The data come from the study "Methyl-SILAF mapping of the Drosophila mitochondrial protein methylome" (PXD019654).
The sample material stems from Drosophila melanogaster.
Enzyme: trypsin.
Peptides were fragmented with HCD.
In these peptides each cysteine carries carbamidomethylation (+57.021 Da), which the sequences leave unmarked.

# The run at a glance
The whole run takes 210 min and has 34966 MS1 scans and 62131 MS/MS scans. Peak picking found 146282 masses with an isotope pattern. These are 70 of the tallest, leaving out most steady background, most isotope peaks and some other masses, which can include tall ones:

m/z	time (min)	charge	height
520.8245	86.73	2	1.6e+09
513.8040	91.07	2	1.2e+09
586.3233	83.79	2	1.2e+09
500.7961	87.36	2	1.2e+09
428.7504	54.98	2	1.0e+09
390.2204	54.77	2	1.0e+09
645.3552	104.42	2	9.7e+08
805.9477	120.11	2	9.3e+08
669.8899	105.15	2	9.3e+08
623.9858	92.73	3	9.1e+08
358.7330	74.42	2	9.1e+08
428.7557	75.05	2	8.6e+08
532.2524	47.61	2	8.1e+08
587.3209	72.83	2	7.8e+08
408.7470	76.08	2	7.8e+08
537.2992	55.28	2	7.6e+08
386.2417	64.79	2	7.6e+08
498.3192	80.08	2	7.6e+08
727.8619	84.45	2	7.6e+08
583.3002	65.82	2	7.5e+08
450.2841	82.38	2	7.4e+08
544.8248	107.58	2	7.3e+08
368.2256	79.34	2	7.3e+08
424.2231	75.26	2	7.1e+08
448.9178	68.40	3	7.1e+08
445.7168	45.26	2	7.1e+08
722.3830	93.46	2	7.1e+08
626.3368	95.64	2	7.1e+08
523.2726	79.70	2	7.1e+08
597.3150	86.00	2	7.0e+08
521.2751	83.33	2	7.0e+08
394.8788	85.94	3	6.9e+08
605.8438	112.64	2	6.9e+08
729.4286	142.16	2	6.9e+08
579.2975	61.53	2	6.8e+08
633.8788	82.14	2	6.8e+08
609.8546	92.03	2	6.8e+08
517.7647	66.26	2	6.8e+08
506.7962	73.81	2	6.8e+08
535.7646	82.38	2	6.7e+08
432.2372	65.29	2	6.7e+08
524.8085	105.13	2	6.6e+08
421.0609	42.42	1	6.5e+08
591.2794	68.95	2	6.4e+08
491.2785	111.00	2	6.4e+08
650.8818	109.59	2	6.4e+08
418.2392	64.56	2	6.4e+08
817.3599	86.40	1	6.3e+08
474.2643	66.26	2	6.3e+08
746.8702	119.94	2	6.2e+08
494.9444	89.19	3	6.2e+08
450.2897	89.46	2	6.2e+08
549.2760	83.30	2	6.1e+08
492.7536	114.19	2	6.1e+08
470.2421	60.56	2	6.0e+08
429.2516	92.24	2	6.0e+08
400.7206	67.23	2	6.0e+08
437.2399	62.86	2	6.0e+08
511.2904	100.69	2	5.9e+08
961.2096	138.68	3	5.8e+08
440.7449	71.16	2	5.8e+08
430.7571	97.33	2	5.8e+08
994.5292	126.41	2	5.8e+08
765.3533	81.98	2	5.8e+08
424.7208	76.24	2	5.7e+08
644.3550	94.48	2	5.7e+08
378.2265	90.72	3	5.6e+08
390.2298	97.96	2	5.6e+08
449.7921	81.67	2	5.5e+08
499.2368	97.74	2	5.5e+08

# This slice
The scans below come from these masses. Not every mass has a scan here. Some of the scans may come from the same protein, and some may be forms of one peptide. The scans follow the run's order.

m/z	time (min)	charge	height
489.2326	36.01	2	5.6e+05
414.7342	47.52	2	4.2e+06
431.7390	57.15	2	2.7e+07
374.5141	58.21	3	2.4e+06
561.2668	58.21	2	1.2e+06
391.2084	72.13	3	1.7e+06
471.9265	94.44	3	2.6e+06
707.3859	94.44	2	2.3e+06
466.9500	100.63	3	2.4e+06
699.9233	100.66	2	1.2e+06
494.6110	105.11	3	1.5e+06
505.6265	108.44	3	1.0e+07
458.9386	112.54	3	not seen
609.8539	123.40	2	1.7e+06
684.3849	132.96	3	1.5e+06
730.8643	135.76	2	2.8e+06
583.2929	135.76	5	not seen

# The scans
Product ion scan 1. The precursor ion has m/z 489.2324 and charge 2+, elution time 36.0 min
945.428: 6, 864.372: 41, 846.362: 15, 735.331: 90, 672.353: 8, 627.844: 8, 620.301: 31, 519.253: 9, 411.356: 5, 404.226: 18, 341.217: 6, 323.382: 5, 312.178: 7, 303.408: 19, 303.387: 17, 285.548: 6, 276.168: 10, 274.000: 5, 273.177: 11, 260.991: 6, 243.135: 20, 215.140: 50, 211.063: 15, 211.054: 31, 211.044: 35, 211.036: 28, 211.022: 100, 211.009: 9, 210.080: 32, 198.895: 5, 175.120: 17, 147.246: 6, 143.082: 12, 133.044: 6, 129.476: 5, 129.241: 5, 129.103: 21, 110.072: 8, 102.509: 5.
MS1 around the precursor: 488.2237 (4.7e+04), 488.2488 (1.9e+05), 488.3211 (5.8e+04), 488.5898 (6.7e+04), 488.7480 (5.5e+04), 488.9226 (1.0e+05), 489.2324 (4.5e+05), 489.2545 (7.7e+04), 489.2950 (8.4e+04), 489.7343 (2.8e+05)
Sequence: IEDTDQTR
Confidence: 99%
Protein: Nondiscriminating glutamyl-tRNA synthetase EARS2, mitochondrial (CG4573-RA, B5RJ44)
Labelled peaks: 175.120 is y_1, 276.168 is y_2, 404.226 is y_3, 519.253 is y_4, 620.301 is y_5, 735.331 is y_6, 864.372 is y_7, 243.135 is b_2, 846.362 is y_7-H2O, 215.140 is a_2

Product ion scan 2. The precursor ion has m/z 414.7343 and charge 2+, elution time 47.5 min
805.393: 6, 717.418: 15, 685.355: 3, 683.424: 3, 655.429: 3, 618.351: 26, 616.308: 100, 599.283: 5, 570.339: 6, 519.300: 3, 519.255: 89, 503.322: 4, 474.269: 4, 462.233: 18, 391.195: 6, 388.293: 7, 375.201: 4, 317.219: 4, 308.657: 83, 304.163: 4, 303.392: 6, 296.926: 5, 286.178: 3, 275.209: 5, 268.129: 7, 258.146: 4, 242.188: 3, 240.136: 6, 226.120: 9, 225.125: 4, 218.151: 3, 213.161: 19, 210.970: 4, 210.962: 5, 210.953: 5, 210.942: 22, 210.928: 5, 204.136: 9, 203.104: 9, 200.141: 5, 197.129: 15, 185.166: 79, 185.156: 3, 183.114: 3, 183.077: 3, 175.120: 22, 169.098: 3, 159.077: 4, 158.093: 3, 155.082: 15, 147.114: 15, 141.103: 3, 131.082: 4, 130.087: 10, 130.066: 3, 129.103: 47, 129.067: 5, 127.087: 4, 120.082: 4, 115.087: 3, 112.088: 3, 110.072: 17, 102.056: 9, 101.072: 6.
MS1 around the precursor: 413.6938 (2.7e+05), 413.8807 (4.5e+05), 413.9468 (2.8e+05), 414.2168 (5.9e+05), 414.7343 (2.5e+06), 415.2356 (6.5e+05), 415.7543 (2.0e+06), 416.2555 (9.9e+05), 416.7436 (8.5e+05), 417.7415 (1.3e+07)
Sequence: LVPGASER
Confidence: 99%
Protein: Nondiscriminating glutamyl-tRNA synthetase EARS2, mitochondrial (CG4573-RA, B5RJ44)
Labelled peaks: 175.120 is y_1, 304.163 is y_2, 391.195 is y_3, 462.233 is y_4, 519.255 is y_5, 616.308 is y_6, 308.657 is y_6 2+, 213.161 is b_2, 158.093 is y_1-NH3, 599.283 is y_6-NH3, 185.166 is a_2, 101.072 is internal-GA-CO, 127.087 is internal-PG-CO, 129.067 is internal-GA, 131.082 is internal-AS-CO, 155.082 is internal-PG, 159.077 is internal-AS, 197.129 is internal-VP, 226.120 is internal-PGA, 102.056 is immonium E, 112.088 is immonium R-NH3

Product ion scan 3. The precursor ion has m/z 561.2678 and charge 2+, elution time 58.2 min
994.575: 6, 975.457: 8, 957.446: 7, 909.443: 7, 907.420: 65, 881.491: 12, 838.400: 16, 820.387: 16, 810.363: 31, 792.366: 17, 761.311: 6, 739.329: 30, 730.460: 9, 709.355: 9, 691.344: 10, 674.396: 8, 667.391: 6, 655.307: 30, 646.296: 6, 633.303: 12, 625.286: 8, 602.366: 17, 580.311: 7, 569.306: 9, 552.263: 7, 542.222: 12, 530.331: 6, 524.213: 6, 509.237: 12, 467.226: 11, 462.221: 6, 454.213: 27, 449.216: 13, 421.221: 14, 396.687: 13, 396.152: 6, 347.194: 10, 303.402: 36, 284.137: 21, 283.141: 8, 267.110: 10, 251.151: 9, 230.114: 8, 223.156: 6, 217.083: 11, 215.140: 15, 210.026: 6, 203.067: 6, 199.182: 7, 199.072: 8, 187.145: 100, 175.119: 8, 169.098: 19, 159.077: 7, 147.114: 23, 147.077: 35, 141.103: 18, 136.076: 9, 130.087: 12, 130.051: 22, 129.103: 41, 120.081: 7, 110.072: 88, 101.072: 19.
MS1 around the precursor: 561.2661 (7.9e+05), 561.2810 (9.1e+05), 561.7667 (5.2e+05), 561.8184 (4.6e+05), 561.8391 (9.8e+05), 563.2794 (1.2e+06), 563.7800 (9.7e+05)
Sequence: ESLHLEEHQ
Confidence: 99%
Protein: Nondiscriminating glutamyl-tRNA synthetase EARS2, mitochondrial (CG4573-RA, B5RJ44)
Labelled peaks: 147.077 is y_1, 284.137 is y_2, 542.222 is y_4, 655.307 is y_5, 792.366 is y_6, 396.687 is y_6 2+, 217.083 is b_2, 467.226 is b_4, 580.311 is b_5, 709.355 is b_6, 838.400 is b_7, 975.457 is b_8, 130.051 is y_1-NH3, 267.110 is y_2-NH3, 396.152 is y_3-NH3, 524.213 is y_4-H2O, 199.072 is b_2-H2O, 449.216 is b_4-H2O, 691.344 is b_6-H2O, 820.387 is b_7-H2O, 957.446 is b_8-H2O, 552.263 is precursor-H2O 2+, 509.237 is internal-HLEE, 101.072 is immonium Q, 110.072 is immonium H
Probably mixed in: TIPANYDAEK (2+, m/z 561.28): 147.114 is y_1, 215.140 is b_2, 347.194 is y_3, 462.221 is y_4, 625.286 is y_5, 739.329 is y_6, 810.363 is y_7, 907.420 is y_8

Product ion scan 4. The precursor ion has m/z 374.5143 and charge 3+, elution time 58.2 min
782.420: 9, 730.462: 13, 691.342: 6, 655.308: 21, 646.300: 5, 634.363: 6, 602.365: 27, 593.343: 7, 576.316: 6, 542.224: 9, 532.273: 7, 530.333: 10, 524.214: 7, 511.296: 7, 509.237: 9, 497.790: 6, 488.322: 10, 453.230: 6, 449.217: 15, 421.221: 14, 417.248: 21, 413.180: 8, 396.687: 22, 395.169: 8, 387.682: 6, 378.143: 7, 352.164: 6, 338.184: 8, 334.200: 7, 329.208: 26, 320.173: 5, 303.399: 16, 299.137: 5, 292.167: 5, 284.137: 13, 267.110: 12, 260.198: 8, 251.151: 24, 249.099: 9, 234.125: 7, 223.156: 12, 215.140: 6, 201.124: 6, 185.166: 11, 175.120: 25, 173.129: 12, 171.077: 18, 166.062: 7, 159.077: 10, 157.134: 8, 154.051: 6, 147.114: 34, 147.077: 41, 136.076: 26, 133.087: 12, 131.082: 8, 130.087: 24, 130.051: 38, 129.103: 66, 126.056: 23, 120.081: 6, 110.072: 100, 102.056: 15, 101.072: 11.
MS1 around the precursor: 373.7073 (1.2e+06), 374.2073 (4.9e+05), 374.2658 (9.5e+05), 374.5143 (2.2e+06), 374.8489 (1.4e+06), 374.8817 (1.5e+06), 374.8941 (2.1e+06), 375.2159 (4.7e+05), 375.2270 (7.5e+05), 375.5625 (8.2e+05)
The same neutral mass as scan 3, in a different charge state and at about the same time. Recurring here: that scan's y_1, y_2, y_4, y_5 and y_6 2+.
Sequence: ESLHLEEHQ
Confidence: 99%
Protein: Nondiscriminating glutamyl-tRNA synthetase EARS2, mitochondrial (CG4573-RA, B5RJ44)
Labelled peaks: 147.077 is y_1, 284.137 is y_2, 413.180 is y_3, 542.224 is y_4, 655.308 is y_5, 396.687 is y_6 2+, 453.230 is y_7 2+, 130.051 is y_1-NH3, 267.110 is y_2-NH3, 395.169 is y_3-H2O, 524.214 is y_4-H2O, 387.682 is y_6-H2O 2+, 449.217 is b_4-H2O, 691.342 is b_6-H2O, 102.056 is a_1, 320.173 is internal-SLH-H2O, 338.184 is internal-SLH, 509.237 is internal-HLEE, 101.072 is immonium Q, 110.072 is immonium H
Probably mixed in: KLVDHIGNVK (3+, m/z 374.89): 147.114 is y_1, 417.248 is y_4, 530.333 is y_5, 593.343 is b_5, 782.420 is y_7

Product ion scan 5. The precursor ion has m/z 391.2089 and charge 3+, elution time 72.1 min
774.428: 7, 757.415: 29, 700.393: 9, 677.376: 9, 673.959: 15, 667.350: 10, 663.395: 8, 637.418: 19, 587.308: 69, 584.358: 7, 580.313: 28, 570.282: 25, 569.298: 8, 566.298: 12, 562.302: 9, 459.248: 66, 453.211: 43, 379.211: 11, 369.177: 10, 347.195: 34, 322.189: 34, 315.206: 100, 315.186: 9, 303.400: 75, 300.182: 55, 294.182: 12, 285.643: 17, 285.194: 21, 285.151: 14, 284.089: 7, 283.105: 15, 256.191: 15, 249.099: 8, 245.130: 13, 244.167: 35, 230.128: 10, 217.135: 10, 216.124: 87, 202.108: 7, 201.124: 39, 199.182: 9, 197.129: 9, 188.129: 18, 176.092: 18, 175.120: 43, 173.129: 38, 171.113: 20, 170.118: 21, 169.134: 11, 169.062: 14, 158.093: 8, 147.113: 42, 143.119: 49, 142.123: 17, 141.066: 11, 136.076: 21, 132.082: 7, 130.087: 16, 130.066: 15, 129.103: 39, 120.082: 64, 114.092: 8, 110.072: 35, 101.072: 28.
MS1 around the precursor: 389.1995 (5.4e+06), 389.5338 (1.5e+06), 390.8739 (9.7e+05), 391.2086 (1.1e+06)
Sequence: QGDIGIQHFR with an M+1 precursor
Confidence: 99%
Protein: Nondiscriminating glutamyl-tRNA synthetase EARS2, mitochondrial (CG4573-RA, B5RJ44)
Labelled peaks: 175.120 is y_1, 322.189 is y_2, 459.248 is y_3, 230.128 is y_3 2+, 587.308 is y_4, 700.393 is y_5, 757.415 is y_6, 379.211 is y_6 2+, 569.298 is y_4-H2O, 570.282 is y_4-NH3, 285.643 is y_4-NH3 2+, 169.062 is b_2-NH3, 283.105 is b_3-H2O, 284.089 is b_3-NH3, 453.211 is b_5-H2O, 566.298 is b_6-H2O, 101.072 is a_1, 158.093 is a_2, 110.072 is immonium H, 120.082 is immonium F

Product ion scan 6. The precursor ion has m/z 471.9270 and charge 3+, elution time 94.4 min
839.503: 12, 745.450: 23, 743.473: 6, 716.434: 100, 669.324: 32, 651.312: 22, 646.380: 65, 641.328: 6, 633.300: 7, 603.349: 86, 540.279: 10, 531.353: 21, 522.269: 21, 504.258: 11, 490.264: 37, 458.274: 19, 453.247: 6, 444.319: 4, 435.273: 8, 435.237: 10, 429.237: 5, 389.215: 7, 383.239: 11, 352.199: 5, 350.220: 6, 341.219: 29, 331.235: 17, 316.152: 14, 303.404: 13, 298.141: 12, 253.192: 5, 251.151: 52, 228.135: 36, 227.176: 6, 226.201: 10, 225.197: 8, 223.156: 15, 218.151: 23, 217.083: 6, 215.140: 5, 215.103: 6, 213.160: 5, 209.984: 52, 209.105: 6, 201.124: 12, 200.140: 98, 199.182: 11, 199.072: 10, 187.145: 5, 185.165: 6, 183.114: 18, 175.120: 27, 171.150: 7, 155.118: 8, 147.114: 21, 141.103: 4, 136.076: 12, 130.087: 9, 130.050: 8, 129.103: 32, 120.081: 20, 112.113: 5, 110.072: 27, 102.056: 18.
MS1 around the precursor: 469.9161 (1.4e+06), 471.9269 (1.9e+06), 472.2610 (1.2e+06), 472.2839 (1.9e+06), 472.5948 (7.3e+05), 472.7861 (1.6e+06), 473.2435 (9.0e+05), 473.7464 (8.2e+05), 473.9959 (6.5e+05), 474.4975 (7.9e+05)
Sequence: HLTTSEVDSLLAK
Confidence: 99%
Protein: Nondiscriminating glutamyl-tRNA synthetase EARS2, mitochondrial (CG4573-RA, B5RJ44)
Labelled peaks: 147.114 is y_1, 218.151 is y_2, 331.235 is y_3, 444.319 is y_4, 531.353 is y_5, 646.380 is y_6, 745.450 is y_7, 251.151 is b_2, 352.199 is b_3, 453.247 is b_4, 540.279 is b_5, 669.324 is b_6, 129.103 is y_1-H2O, 130.087 is y_1-NH3, 200.140 is y_2-H2O, 201.124 is y_2-NH3, 429.237 is y_8-NH3 2+, 435.237 is b_4-H2O, 522.269 is b_5-H2O, 651.312 is b_6-H2O, 223.156 is a_2, 641.328 is a_6, 298.141 is internal-SEV-H2O, 316.152 is internal-SEV, 102.056 is immonium E, 110.072 is immonium H
Probably mixed in: NLLLTVDR (2+, m/z 472.28): 175.120 is y_1, 228.135 is b_2, 341.219 is b_3, 389.215 is y_3, 490.264 is y_4, 603.349 is y_5, 716.434 is y_6

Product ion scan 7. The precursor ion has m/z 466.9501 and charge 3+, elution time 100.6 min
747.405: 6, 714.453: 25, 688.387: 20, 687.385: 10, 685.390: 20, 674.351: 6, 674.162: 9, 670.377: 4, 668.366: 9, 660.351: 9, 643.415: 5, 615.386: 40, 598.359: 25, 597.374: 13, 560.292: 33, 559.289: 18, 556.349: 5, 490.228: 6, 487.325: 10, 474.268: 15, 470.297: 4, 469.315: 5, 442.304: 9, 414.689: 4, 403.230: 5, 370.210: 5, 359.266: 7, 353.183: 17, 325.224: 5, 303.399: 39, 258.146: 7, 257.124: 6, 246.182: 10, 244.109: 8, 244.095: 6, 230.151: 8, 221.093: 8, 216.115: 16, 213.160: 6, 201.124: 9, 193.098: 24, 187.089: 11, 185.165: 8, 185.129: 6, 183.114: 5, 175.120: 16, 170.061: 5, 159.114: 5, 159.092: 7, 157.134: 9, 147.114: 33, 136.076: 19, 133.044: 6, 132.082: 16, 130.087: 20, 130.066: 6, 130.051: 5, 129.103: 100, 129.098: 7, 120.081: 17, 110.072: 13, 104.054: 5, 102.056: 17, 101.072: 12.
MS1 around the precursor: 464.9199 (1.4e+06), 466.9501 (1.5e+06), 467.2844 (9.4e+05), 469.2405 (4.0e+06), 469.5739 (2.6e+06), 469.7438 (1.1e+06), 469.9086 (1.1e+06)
Sequence: TKLVNEVQQLVK
Confidence: 99%
Protein: Nondiscriminating glutamyl-tRNA synthetase EARS2, mitochondrial (CG4573-RA, B5RJ44)
Labelled peaks: 147.114 is y_1, 246.182 is y_2, 359.266 is y_3, 487.325 is y_4, 615.386 is y_5, 714.453 is y_6, 230.151 is b_2, 442.304 is b_4, 556.349 is b_5, 685.390 is b_6, 129.103 is y_1-H2O, 130.087 is y_1-NH3, 469.315 is y_4-H2O, 470.297 is y_4-NH3, 598.359 is y_5-NH3, 325.224 is b_3-H2O, 668.366 is b_6-NH3, 370.210 is internal-QQL, 101.072 is immonium Q, 102.056 is immonium E

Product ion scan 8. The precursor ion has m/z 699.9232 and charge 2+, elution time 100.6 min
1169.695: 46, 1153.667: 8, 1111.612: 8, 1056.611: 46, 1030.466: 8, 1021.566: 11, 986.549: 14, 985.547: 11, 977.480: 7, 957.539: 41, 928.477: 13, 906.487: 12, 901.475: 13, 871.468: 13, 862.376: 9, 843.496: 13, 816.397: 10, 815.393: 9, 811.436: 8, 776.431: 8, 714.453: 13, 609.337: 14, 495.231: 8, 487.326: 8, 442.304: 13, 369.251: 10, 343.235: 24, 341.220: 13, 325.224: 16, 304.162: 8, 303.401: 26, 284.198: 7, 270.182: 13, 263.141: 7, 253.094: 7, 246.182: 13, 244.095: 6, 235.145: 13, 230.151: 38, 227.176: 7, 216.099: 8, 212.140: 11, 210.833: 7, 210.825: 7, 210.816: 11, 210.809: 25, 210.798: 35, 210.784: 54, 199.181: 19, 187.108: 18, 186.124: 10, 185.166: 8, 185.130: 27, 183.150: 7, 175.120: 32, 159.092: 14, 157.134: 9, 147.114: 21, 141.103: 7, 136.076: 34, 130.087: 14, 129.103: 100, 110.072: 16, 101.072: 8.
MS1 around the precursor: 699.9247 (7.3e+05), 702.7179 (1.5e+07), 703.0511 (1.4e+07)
Same neutral mass as scan 7, in a different charge state and at about the same time. The peaks in common include that scan's b_2, b_4, y_1, y_2, y_4 and y_6.
Sequence: TKLVNEVQQLVK
Confidence: 99%
Protein: Nondiscriminating glutamyl-tRNA synthetase EARS2, mitochondrial (CG4573-RA, B5RJ44)
Labelled peaks: 147.114 is y_1, 246.182 is y_2, 487.326 is y_4, 714.453 is y_6, 843.496 is y_7, 957.539 is y_8, 1056.611 is y_9, 1169.695 is y_10, 230.151 is b_2, 343.235 is b_3, 442.304 is b_4, 1153.667 is b_10, 129.103 is y_1-H2O, 130.087 is y_1-NH3, 212.140 is b_2-H2O, 325.224 is b_3-H2O, 341.220 is internal-QLV, 101.072 is immonium Q

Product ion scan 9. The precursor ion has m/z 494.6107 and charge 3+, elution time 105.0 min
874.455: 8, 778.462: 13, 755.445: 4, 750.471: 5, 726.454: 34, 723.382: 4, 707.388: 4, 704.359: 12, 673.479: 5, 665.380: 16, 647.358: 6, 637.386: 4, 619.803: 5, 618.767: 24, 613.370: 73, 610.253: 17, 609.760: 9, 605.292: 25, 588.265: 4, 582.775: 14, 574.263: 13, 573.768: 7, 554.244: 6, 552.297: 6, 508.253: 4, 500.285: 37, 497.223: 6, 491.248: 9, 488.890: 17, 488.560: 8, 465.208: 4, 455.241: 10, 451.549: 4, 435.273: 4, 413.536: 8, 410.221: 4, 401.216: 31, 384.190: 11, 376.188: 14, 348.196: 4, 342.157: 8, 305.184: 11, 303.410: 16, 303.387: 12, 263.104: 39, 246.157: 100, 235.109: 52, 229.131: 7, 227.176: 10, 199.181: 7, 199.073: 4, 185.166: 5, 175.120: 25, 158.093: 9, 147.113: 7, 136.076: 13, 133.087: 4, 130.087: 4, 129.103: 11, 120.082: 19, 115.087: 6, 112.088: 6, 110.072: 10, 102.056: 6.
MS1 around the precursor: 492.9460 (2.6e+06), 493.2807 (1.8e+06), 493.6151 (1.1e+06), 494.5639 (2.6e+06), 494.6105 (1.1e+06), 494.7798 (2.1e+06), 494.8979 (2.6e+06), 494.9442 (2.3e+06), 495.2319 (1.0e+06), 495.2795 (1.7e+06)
Sequence: FGHLPLLVNADGTK
Confidence: 99%
Protein: Nondiscriminating glutamyl-tRNA synthetase EARS2, mitochondrial (CG4573-RA, B5RJ44)
Labelled peaks: 147.113 is y_1, 305.184 is y_3, 491.248 is y_5, 605.292 is y_6, 704.359 is y_7, 342.157 is b_3, 455.241 is b_4, 552.297 is b_5, 665.380 is b_6, 778.462 is b_7, 129.103 is y_1-H2O, 130.087 is y_1-NH3, 588.265 is y_6-NH3, 637.386 is a_6, 750.471 is a_7, 110.072 is immonium H, 120.082 is immonium F

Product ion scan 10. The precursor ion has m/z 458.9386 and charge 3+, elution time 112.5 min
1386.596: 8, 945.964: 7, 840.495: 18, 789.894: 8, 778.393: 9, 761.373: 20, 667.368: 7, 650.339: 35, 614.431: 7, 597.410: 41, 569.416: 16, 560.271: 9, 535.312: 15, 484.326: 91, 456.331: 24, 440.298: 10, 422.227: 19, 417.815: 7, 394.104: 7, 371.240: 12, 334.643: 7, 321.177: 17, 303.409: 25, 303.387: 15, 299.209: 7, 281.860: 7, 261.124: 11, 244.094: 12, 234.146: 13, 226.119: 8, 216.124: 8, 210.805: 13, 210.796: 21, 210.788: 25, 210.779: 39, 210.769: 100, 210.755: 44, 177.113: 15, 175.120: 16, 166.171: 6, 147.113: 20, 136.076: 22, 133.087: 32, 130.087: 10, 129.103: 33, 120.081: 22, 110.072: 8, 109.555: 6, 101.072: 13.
Sequence: RLTLLQDLTSSK
Confidence: 99%
Protein: Nondiscriminating glutamyl-tRNA synthetase EARS2, mitochondrial (CG4573-RA, B5RJ44)
Labelled peaks: 147.113 is y_1, 234.146 is y_2, 321.177 is y_3, 422.227 is y_4, 535.312 is y_5, 650.339 is y_6, 778.393 is y_7, 371.240 is b_3, 484.326 is b_4, 597.410 is b_5, 299.209 is b_5 2+, 840.495 is b_7, 129.103 is y_1-H2O, 130.087 is y_1-NH3, 761.373 is y_7-NH3, 456.331 is a_4, 569.416 is a_5, 101.072 is immonium Q

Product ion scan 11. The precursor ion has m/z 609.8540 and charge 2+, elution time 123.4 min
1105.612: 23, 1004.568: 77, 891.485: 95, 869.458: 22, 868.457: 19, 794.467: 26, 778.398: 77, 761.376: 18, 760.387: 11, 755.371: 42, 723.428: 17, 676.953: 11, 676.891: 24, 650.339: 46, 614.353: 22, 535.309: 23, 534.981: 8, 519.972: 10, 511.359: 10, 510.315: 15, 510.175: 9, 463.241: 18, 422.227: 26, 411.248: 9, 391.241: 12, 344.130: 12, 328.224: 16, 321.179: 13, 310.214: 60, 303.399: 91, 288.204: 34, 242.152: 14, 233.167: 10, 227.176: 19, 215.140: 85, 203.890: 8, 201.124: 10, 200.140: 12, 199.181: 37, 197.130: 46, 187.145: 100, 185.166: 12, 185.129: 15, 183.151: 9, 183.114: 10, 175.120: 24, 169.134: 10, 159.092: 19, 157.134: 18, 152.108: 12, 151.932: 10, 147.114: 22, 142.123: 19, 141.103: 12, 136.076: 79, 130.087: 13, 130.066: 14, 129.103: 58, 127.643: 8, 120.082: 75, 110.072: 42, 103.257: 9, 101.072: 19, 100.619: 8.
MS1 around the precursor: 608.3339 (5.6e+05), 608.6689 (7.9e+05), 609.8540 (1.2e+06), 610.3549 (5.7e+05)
Against scan 10, this peptide measures about 156.10 Da lighter. Shared peaks include scan 10's y_1, y_3, y_4, y_5, y_6 and y_7. Shifted by that mass: that scan's b_3 to 215.140 (b_2 here), b_4 to 328.224 (b_3 here).
Sequence: LTLLQDLTSSK
Confidence: 99%
Protein: Nondiscriminating glutamyl-tRNA synthetase EARS2, mitochondrial (CG4573-RA, B5RJ44)
Labelled peaks: 147.114 is y_1, 321.179 is y_3, 422.227 is y_4, 535.309 is y_5, 650.339 is y_6, 778.398 is y_7, 891.485 is y_8, 1004.568 is y_9, 1105.612 is y_10, 215.140 is b_2, 328.224 is b_3, 129.103 is y_1-H2O, 130.087 is y_1-NH3, 760.387 is y_7-H2O, 761.376 is y_7-NH3, 197.130 is b_2-H2O, 310.214 is b_3-H2O, 187.145 is a_2, 199.181 is internal-LL-CO, 227.176 is internal-LL, 242.152 is internal-LQ, 101.072 is immonium Q

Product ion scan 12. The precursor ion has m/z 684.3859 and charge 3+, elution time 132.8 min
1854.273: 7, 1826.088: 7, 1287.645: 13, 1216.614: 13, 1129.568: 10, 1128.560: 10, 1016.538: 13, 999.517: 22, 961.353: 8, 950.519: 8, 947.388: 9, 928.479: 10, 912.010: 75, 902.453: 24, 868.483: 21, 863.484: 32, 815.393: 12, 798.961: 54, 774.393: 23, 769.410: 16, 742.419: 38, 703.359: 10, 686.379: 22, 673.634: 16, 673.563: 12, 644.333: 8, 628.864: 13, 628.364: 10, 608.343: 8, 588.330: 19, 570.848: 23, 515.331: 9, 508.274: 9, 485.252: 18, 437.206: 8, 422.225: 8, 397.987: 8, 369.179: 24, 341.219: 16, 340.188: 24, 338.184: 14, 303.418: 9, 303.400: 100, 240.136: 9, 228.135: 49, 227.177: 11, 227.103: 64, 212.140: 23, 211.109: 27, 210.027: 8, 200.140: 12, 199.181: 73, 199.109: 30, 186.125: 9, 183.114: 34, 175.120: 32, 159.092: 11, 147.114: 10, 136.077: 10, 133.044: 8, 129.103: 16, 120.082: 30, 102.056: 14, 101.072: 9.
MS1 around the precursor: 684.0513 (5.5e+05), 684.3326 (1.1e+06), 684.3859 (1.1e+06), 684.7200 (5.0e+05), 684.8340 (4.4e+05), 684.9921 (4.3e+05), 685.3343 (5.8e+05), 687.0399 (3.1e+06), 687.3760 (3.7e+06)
Sequence: LNPELLDDLNRLEIVQR with an M+1 precursor
Confidence: 99%
Protein: Nondiscriminating glutamyl-tRNA synthetase EARS2, mitochondrial (CG4573-RA, B5RJ44)
Labelled peaks: 175.120 is y_1, 515.331 is y_4, 570.848 is y_9 2+, 628.364 is y_10 2+, 742.419 is y_12 2+, 798.961 is y_13 2+, 863.484 is y_14 2+, 912.010 is y_15 2+, 608.343 is y_15 3+, 228.135 is b_2, 211.109 is b_2-NH3, 437.206 is b_4-NH3, 200.140 is a_2, 340.188 is internal-PEL, 341.219 is internal-IVQ, 101.072 is immonium Q, 102.056 is immonium E, 628.864 is y_10 2+ 13C

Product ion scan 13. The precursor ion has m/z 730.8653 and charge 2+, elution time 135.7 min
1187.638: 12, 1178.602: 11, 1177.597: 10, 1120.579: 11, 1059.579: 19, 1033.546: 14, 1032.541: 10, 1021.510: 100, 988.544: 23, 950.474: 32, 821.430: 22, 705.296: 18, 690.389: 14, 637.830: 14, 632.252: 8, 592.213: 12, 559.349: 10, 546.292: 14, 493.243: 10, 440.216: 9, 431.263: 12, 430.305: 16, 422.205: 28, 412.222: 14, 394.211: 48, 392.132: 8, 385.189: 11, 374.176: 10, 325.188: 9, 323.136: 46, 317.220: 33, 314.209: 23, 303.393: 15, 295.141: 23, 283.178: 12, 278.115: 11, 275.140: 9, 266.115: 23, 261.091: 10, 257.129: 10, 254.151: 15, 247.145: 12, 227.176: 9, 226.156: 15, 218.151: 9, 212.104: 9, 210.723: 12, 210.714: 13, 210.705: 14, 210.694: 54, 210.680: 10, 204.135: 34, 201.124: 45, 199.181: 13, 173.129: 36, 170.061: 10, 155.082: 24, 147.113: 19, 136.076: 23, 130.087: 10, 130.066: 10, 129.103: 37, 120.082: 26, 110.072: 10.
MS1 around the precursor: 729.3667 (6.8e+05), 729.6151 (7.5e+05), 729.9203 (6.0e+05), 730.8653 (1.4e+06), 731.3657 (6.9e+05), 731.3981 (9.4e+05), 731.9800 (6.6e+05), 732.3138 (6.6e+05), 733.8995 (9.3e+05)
Sequence: EGPGVAEMMEILGK
Confidence: 99%
Protein: Nondiscriminating glutamyl-tRNA synthetase EARS2, mitochondrial (CG4573-RA, B5RJ44)
Labelled peaks: 147.113 is y_1, 204.135 is y_2, 317.220 is y_3, 430.305 is y_4, 559.349 is y_5, 690.389 is y_6, 821.430 is y_7, 950.474 is y_8, 1021.510 is y_9, 1120.579 is y_10, 1177.597 is y_11, 637.830 is y_12 2+, 440.216 is b_5, 129.103 is y_1-H2O, 130.087 is y_1-NH3, 266.115 is b_3-H2O, 323.136 is b_4-H2O, 422.205 is b_5-H2O, 493.243 is b_6-H2O, 412.222 is a_5, 212.104 is internal-GPG, 254.151 is internal-PGV, 325.188 is internal-PGVA, 374.176 is internal-MEI, 392.132 is internal-EMM, 1178.602 is y_11 13C

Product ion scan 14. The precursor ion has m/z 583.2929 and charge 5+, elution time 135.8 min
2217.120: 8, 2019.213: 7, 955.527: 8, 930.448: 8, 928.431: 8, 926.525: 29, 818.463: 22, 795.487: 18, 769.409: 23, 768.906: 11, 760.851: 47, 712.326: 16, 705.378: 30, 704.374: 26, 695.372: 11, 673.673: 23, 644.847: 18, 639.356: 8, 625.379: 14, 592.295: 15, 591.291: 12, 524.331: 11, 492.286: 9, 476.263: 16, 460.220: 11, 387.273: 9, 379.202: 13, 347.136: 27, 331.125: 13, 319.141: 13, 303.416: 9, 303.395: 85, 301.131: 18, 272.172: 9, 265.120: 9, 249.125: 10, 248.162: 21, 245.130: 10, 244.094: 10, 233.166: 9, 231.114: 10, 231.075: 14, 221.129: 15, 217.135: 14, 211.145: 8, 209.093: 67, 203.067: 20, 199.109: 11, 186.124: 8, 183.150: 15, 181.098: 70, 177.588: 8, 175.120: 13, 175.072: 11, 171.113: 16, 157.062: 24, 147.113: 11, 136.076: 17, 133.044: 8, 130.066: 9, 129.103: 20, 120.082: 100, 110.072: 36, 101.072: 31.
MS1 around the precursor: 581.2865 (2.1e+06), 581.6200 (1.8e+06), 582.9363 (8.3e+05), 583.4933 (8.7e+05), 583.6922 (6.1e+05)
Sequence: SDQFPTYHFANVVDDHLMGITHVLR
Confidence: 90%
Protein: Nondiscriminating glutamyl-tRNA synthetase EARS2, mitochondrial (CG4573-RA, B5RJ44)
Labelled peaks: 175.120 is y_1, 387.273 is y_3, 524.331 is y_4, 625.379 is y_5, 795.487 is y_7, 926.525 is y_8, 203.067 is b_2, 331.125 is b_3, 175.072 is a_2, 101.072 is immonium Q, 110.072 is immonium H, 120.082 is immonium F, 136.076 is immonium Y

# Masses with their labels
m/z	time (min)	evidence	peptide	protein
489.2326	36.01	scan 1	IEDTDQTR	Nondiscriminating glutamyl-tRNA synthetase EARS2, mitochondrial (B5RJ44)
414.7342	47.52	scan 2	LVPGASER	Nondiscriminating glutamyl-tRNA synthetase EARS2, mitochondrial (B5RJ44)
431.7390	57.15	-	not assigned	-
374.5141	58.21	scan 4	ESLHLEEHQ	Nondiscriminating glutamyl-tRNA synthetase EARS2, mitochondrial (B5RJ44)
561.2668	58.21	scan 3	ESLHLEEHQ	Nondiscriminating glutamyl-tRNA synthetase EARS2, mitochondrial (B5RJ44)
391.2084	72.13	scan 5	QGDIGIQHFR with an M+1 precursor	Nondiscriminating glutamyl-tRNA synthetase EARS2, mitochondrial (B5RJ44)
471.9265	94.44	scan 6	HLTTSEVDSLLAK	Nondiscriminating glutamyl-tRNA synthetase EARS2, mitochondrial (B5RJ44)
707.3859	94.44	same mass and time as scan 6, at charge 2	HLTTSEVDSLLAK	Nondiscriminating glutamyl-tRNA synthetase EARS2, mitochondrial (B5RJ44)
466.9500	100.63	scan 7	TKLVNEVQQLVK	Nondiscriminating glutamyl-tRNA synthetase EARS2, mitochondrial (B5RJ44)
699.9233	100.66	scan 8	TKLVNEVQQLVK	Nondiscriminating glutamyl-tRNA synthetase EARS2, mitochondrial (B5RJ44)
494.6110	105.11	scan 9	FGHLPLLVNADGTK	Nondiscriminating glutamyl-tRNA synthetase EARS2, mitochondrial (B5RJ44)
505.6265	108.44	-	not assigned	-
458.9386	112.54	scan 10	RLTLLQDLTSSK	Nondiscriminating glutamyl-tRNA synthetase EARS2, mitochondrial (B5RJ44)
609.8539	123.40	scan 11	LTLLQDLTSSK	Nondiscriminating glutamyl-tRNA synthetase EARS2, mitochondrial (B5RJ44)
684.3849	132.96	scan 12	LNPELLDDLNRLEIVQR with an M+1 precursor	Nondiscriminating glutamyl-tRNA synthetase EARS2, mitochondrial (B5RJ44)
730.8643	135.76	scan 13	EGPGVAEMMEILGK	Nondiscriminating glutamyl-tRNA synthetase EARS2, mitochondrial (B5RJ44)
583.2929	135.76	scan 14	SDQFPTYHFANVVDDHLMGITHVLR	Nondiscriminating glutamyl-tRNA synthetase EARS2, mitochondrial (B5RJ44)

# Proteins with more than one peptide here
- Scans 1, 2, 3, 4, 5, 6, 7, 8, 9, 10, 11, 12, 13 and 14: 12 peptides of Nondiscriminating glutamyl-tRNA synthetase EARS2, mitochondrial (CG4573-RA, B5RJ44). These scans cover residues 77-92, 171-183, 224-248, 273-286, 291-300, 352-368, 376-387, 413-424, 494-507 and 521-529 of its 529 residues.